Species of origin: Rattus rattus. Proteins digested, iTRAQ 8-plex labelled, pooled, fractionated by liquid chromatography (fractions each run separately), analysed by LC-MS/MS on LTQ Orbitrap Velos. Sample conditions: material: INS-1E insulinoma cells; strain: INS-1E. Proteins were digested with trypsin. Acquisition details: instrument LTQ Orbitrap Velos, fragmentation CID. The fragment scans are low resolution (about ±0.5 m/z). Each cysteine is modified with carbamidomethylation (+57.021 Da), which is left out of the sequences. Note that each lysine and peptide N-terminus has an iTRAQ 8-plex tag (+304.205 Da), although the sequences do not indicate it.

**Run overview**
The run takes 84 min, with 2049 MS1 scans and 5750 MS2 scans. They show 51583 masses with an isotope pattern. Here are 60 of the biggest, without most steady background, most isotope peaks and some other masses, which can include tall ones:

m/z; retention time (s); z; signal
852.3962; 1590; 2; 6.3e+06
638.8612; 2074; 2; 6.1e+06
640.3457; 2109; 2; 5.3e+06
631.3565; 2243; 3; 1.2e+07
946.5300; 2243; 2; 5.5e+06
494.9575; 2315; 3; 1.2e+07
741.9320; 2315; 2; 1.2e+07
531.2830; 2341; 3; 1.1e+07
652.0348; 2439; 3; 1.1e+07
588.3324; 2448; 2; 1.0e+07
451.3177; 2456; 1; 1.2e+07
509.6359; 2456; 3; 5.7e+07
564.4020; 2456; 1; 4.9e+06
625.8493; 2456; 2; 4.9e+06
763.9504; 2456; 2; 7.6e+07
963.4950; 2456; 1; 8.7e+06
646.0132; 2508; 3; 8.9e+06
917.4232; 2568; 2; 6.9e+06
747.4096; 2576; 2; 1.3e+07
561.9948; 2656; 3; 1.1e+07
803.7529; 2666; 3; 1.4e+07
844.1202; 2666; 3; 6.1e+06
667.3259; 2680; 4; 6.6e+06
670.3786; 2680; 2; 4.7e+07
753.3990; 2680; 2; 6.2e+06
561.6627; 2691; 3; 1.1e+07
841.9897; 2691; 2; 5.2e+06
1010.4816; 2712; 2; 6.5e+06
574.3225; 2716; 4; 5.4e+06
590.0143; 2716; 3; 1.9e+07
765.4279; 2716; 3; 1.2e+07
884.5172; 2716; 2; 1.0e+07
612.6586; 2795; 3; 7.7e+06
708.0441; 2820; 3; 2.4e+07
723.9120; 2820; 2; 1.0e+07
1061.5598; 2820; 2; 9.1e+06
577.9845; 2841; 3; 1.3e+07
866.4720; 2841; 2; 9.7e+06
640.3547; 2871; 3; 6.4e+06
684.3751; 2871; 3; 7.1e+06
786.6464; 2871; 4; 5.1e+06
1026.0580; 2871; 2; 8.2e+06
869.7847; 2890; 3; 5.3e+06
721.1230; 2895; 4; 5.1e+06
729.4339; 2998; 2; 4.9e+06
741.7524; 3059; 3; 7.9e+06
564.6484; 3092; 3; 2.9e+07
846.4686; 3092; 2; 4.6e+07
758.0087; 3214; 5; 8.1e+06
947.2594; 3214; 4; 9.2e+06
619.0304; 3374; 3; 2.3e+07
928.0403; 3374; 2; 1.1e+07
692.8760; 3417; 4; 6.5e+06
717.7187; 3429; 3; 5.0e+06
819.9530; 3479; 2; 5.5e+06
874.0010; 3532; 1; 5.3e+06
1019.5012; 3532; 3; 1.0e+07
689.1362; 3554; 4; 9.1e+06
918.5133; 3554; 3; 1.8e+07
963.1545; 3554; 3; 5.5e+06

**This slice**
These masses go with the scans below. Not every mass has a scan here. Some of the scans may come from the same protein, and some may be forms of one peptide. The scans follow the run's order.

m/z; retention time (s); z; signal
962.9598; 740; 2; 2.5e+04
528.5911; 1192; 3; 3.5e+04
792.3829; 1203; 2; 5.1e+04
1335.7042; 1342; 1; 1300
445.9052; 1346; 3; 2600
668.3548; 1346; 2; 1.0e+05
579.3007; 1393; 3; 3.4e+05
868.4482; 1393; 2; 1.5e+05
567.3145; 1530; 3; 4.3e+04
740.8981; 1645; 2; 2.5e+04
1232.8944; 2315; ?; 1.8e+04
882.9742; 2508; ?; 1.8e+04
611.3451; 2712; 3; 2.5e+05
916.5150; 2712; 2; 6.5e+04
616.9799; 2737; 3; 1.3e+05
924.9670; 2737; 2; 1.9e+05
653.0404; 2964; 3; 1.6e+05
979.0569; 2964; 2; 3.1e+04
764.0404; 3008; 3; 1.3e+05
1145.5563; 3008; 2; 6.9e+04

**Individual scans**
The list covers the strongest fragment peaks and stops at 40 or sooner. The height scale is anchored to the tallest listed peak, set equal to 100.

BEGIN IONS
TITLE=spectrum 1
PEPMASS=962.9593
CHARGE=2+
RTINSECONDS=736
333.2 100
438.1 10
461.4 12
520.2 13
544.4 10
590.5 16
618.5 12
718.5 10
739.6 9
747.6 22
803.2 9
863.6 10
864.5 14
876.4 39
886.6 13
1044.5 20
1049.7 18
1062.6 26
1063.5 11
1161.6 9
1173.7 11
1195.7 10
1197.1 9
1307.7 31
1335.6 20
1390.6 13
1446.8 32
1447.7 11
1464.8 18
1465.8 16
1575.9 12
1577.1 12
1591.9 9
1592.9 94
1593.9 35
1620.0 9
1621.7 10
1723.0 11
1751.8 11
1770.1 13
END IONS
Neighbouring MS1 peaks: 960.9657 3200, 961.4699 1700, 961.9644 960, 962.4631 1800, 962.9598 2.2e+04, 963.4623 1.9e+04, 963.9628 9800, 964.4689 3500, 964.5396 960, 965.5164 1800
Putative IDs: {"RESGEGEEEVADSAR": 0.99}
Interpreted peaks: 333.2 y3; 618.5 y6; 747.6 y7; 876.4 y8; 1062.6 y10; 1335.6 y13; 1464.8 y14; 461.4 b1; 590.5 b2; 863.6 b5; 1049.7 b7; 1307.7 b9; 739.6 b11^2+; 1592.9 b12; 1044.5 y10-18; 1173.7 y11-18; 1161.6 b8-17; 1575.9 b12-17; 1063.5 y10 isotope; 1465.8 y14 isotope; 1577.1 b12-17 isotope; 1593.9 b12 isotope

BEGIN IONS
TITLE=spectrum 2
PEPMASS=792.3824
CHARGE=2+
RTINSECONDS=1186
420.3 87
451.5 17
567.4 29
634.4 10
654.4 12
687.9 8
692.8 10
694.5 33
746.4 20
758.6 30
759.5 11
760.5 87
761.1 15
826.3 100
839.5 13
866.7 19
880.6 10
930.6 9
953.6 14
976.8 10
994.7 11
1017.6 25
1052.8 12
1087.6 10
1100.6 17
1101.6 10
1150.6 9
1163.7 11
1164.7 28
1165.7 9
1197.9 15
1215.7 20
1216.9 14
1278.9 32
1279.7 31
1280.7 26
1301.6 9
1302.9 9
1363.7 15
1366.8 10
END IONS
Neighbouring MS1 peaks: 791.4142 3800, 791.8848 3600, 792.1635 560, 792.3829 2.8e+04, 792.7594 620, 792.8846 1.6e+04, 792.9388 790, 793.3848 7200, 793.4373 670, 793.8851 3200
Putative IDs: {"DFSGDM[+15.9949]CK": 0.98}
Interpreted peaks: 451.5 y1; 758.6 y3; 930.6 y5; 1017.6 y6; 1164.7 y7; 420.3 b1; 567.4 b2; 654.4 b3; 759.5 y3 isotope; 1165.7 y7 isotope

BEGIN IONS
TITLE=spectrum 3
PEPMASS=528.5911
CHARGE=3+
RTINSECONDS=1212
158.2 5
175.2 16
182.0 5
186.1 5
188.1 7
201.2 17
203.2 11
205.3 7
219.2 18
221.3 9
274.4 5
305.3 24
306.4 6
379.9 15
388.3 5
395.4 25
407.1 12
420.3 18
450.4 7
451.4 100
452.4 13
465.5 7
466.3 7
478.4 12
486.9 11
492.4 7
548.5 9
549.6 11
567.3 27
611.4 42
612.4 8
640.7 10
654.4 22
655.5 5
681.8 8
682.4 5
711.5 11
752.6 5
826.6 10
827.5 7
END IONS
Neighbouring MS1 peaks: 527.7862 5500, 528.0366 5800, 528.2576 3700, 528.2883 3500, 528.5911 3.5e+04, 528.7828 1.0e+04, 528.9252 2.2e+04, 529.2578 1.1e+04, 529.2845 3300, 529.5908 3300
The same neutral mass as scan 2, at another charge and at about the same time. The peaks in common include that scan's b1, b3 and y1.
Putative IDs: {"DFSGDM[+15.9949]CK": 0.99}
Interpreted peaks: 451.4 y1; 611.4 y2; 379.9 y3^2+; 420.3 b1; 654.4 b3; 711.5 b4; 478.4 b6-18^2+; 567.3 b2 or b7^2+; 452.4 y1 isotope; 612.4 y2 isotope; 655.5 b3 isotope

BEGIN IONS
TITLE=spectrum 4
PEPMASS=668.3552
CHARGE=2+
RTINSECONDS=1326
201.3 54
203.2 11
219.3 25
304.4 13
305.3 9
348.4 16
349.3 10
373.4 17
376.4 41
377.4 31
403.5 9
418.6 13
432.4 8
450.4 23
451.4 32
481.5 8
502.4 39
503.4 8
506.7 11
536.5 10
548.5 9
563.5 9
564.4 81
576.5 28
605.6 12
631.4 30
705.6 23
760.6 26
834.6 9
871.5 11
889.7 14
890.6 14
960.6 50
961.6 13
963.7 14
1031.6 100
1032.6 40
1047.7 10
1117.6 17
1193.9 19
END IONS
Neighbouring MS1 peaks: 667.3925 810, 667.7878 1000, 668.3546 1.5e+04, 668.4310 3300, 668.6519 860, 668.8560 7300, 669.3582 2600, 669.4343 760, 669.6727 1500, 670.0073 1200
Putative IDs: {"AAEEEEVVR": 0.99}
Interpreted peaks: 373.4 y3; 502.4 y4; 631.4 y5; 760.6 y6; 889.7 y7; 960.6 y8; 376.4 b1; 576.5 b3; 705.6 b4; 834.6 b5; 963.7 b6; 871.5 y7-18; 348.4 a1; 548.5 a3; 503.4 y4 isotope; 961.6 y8 isotope

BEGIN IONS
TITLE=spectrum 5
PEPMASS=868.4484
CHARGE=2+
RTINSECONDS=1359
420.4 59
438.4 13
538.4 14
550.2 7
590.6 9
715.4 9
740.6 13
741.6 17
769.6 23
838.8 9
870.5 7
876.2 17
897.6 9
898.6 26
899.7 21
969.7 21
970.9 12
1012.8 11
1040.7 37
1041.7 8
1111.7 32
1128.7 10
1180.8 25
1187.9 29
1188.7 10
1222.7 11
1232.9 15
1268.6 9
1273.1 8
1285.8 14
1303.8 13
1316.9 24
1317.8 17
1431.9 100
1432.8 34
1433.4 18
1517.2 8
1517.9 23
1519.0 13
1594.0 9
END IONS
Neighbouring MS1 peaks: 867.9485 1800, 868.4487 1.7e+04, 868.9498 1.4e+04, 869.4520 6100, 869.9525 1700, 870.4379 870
Putative IDs: {"DEGYEAAASSK": 0.99}
Interpreted peaks: 538.4 y2; 838.8 y6; 1187.9 y9; 1316.9 y10; 420.4 b1; 769.6 b4; 898.6 b5; 969.7 b6; 1040.7 b7; 1111.7 b8; 1285.8 b10; 741.6 a4; 870.5 a5; 1041.7 b7 isotope; 1188.7 y9 isotope; 1317.8 y10 isotope

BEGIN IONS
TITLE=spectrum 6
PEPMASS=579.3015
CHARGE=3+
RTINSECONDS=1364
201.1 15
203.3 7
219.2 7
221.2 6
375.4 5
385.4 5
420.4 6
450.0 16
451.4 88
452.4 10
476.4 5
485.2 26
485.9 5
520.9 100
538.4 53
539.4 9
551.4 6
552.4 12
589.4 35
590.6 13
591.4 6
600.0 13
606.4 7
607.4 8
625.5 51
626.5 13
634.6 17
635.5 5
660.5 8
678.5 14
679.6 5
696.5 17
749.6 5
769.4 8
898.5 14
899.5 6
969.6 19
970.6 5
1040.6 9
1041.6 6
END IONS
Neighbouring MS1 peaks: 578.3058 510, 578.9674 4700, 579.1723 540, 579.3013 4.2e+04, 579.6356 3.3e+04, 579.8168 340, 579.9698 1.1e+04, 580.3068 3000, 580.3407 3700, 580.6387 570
Same neutral mass as scan 5, at another charge and at about the same time. Recurring here: that scan's b4, b5, b6, b7 and y2.
Putative IDs: {"DEGYEAAASSK": 0.99}
Interpreted peaks: 451.4 y1; 538.4 y2; 625.5 y3; 696.5 y4; 606.4 b3; 769.4 b4; 898.5 b5; 450.0 b5^2+; 969.6 b6; 485.2 b6^2+; 1040.6 b7; 520.9 b7^2+; 600.0 b9^2+; 607.4 y3-18; 678.5 y4-18; 375.4 y5-18^2+; 634.6 b10-18^2+; 452.4 y1 isotope; 539.4 y2 isotope; 626.5 y3 isotope; 899.5 b5 isotope; 970.6 b6 isotope; 1041.6 b7 isotope

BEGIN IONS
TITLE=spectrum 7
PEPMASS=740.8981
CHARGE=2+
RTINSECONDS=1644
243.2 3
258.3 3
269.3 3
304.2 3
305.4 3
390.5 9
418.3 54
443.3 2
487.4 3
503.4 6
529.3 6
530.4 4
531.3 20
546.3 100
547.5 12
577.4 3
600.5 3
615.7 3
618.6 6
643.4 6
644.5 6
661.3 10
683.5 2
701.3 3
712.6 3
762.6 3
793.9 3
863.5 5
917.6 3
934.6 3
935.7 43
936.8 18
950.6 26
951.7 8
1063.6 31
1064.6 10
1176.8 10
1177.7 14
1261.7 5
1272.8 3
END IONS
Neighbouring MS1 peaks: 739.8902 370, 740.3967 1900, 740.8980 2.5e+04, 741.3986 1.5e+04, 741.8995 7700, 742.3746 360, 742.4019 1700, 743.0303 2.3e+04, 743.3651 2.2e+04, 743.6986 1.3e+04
Putative IDs: {"IISTTN[+0.9840]GGQER": 0.98}
Interpreted peaks: 304.2 y2; 546.3 y5; 661.3 y6; 762.6 y7; 863.5 y8; 950.6 y9; 1063.6 y10; 418.3 b1; 531.3 b2; 618.6 b3; 935.7 b6; 1177.7 b9; 529.3 y5-17; 643.4 y6-18; 600.5 b3-18; 701.3 b4-18; 917.6 b6-18; 390.5 a1; 503.4 a2; 547.5 y5 isotope; 936.8 b6 isotope; 951.7 y9 isotope; 1064.6 y10 isotope

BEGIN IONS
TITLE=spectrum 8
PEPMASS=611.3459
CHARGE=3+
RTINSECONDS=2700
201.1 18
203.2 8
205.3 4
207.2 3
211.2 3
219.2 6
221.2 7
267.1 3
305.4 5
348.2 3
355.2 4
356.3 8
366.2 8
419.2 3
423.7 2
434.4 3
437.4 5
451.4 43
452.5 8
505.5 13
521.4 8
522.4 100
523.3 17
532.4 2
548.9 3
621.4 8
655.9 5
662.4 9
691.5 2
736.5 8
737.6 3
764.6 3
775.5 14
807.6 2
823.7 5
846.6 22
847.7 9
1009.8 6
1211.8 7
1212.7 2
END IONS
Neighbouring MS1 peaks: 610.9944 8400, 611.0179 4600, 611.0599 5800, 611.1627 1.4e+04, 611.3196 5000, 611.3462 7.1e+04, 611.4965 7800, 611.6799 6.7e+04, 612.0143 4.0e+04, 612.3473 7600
Putative IDs: {"EVEIAYSDVAK": 0.99}
Interpreted peaks: 451.4 y1; 522.4 y2; 621.4 y3; 736.5 y4; 823.7 y5; 662.4 b3; 775.5 b4; 846.6 b5; 1009.8 b6; 548.9 b7^2+; 1211.8 b8; 655.9 b9^2+; 505.5 b6^2+ or a2; 452.5 y1 isotope; 523.3 y2 isotope; 737.6 y4 isotope; 847.7 b5 isotope; 1212.7 b8 isotope

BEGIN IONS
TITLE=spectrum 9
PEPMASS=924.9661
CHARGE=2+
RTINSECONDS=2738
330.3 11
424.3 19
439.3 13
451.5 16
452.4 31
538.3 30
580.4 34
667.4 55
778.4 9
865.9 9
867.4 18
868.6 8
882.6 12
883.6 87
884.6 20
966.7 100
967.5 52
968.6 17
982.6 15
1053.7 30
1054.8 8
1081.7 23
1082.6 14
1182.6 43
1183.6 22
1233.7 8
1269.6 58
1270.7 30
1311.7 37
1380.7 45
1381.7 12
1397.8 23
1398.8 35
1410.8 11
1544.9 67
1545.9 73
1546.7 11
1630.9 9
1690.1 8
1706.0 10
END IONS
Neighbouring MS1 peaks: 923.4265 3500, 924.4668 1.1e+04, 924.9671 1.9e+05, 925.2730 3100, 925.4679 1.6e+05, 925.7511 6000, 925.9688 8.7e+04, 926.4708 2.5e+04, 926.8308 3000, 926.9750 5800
Putative IDs: {"FQSTDVAEEVYTR": 0.99}
Interpreted peaks: 439.3 y3; 538.3 y4; 667.4 y5; 867.4 y7; 966.7 y8; 1081.7 y9; 1182.6 y10; 1269.6 y11; 1397.8 y12; 452.4 b1; 580.4 b2; 883.6 b5; 982.6 b6; 1053.7 b7; 1311.7 b9; 1410.8 b10; 778.4 y6-18; 424.3 a1; 1545.9 a11; 868.6 y7 isotope; 884.6 b5 isotope; 967.5 y8 isotope; 1054.8 b7 isotope; 1082.6 y9 isotope; 1183.6 y10 isotope; 1270.7 y11 isotope

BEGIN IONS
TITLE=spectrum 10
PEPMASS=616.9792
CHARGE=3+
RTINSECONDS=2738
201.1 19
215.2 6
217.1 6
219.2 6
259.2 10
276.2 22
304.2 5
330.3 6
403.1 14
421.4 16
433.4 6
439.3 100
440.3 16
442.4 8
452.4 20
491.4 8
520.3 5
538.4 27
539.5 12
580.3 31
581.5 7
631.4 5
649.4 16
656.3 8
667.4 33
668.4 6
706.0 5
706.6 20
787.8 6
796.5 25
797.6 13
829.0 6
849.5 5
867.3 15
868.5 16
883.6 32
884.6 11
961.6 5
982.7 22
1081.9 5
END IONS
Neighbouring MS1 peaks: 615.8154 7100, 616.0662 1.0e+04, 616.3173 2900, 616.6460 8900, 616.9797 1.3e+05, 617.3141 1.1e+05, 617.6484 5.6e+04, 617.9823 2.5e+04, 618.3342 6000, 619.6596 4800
The same neutral mass as scan 9, in a different charge state and at about the same time. The peaks in common include scan 9's b1, b2, b5, b6, y3, y4 and y7.
Putative IDs: {"FQSTDVAEEVYTR": 0.99}
Interpreted peaks: 276.2 y2; 439.3 y3; 538.4 y4; 796.5 y6; 867.3 y7; 452.4 b1; 580.3 b2; 883.6 b5; 982.7 b6; 656.3 b9^2+; 706.0 b10^2+; 787.8 b11^2+; 259.2 y2-17; 421.4 y3-18; 520.3 y4-18; 849.5 y7-18; 829.0 b12-18^2+; 649.4 y5-18 or b3-18; 667.4 y5 or b3; 440.3 y3 isotope; 539.5 y4 isotope; 581.5 b2 isotope; 797.6 y6 isotope; 884.6 b5 isotope

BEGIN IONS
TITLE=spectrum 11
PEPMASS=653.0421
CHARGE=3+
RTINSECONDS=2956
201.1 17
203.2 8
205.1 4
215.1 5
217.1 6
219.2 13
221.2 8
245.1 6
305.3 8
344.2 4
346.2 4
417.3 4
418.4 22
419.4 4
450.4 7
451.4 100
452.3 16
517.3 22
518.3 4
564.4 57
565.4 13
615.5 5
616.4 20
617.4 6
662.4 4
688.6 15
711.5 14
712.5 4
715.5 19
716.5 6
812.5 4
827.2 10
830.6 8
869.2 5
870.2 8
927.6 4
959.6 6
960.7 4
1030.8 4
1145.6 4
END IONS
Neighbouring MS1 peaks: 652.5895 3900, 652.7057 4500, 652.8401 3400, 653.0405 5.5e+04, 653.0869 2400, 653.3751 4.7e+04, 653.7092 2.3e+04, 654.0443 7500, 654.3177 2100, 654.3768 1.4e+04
Putative IDs: {"IVVVDEADTM[+15.9949]LK": 0.99}
Interpreted peaks: 451.4 y1; 564.4 y2; 711.5 y3; 927.6 y5; 418.4 b1; 517.3 b2; 616.4 b3; 715.5 b4; 830.6 b5; 959.6 b6; 1030.8 b7; 1145.6 b8; 662.4 y9-18^2+; 688.6 b10-18^2+; 419.4 b1 isotope; 452.3 y1 isotope; 518.3 b2 isotope; 565.4 y2 isotope; 617.4 b3 isotope; 712.5 y3 isotope; 716.5 b4 isotope; 960.7 b6 isotope

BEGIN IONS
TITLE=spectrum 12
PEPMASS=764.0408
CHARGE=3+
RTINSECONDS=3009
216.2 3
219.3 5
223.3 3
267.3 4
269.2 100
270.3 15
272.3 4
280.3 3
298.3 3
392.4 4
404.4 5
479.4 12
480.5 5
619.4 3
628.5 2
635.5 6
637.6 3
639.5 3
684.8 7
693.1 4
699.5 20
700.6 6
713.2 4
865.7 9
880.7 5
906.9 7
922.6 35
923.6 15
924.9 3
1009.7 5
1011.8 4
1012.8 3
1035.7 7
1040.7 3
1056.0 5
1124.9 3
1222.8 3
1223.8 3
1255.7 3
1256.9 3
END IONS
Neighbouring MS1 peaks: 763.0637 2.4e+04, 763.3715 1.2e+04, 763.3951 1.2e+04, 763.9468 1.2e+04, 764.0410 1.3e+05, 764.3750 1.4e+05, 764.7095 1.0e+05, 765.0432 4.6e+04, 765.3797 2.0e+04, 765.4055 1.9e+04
Putative IDs: {"SLNNFCSQIGDDRPISY": 0.99}
Interpreted peaks: 269.2 y2; 479.4 y4; 635.5 y5; 865.7 y7; 922.6 y8; 1035.7 y9; 392.4 b1; 880.7 b5; 1040.7 b6; 1255.7 b8; 628.5 b8^2+; 1011.8 b15^2+; 480.5 y4 isotope; 923.6 y8 isotope

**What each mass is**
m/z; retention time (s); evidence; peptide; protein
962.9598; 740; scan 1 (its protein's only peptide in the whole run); RESGEGEEEVADSAR; Lrrc47 (rests on one peptide)
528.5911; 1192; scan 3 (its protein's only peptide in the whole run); DFSGDM[+15.9949]CK; Ubtf (rests on one peptide)
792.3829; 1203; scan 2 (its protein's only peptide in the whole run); DFSGDM[+15.9949]CK; Ubtf (rests on one peptide)
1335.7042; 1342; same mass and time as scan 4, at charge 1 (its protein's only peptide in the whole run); AAEEEEVVR; Dgkz (rests on one peptide)
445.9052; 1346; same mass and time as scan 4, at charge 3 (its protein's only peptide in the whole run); AAEEEEVVR; Dgkz (rests on one peptide)
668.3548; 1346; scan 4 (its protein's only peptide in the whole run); AAEEEEVVR; Dgkz (rests on one peptide)
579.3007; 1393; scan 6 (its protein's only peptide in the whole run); DEGYEAAASSK; Sart1 (rests on one peptide)
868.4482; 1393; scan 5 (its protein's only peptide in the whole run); DEGYEAAASSK; Sart1 (rests on one peptide)
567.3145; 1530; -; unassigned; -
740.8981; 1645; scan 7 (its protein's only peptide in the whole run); IISTTN[+0.9840]GGQER; Maob (rests on one peptide)
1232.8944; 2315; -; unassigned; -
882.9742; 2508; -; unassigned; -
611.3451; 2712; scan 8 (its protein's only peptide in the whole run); EVEIAYSDVAK; Clic4 (rests on one peptide)
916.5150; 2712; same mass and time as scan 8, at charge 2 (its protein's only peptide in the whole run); EVEIAYSDVAK; Clic4 (rests on one peptide)
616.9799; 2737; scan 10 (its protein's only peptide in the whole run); FQSTDVAEEVYTR; Gda (rests on one peptide)
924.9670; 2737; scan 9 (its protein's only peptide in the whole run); FQSTDVAEEVYTR; Gda (rests on one peptide)
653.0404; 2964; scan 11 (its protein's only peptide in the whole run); IVVVDEADTM[+15.9949]LK; Ddx59 (rests on one peptide)
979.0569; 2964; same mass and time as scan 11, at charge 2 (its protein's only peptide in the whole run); IVVVDEADTM[+15.9949]LK; Ddx59 (rests on one peptide)
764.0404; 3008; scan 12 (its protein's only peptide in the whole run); SLNNFCSQIGDDRPISY; Prpf4 (rests on one peptide)
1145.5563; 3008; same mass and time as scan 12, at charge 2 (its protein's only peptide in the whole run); SLNNFCSQIGDDRPISY; Prpf4 (rests on one peptide)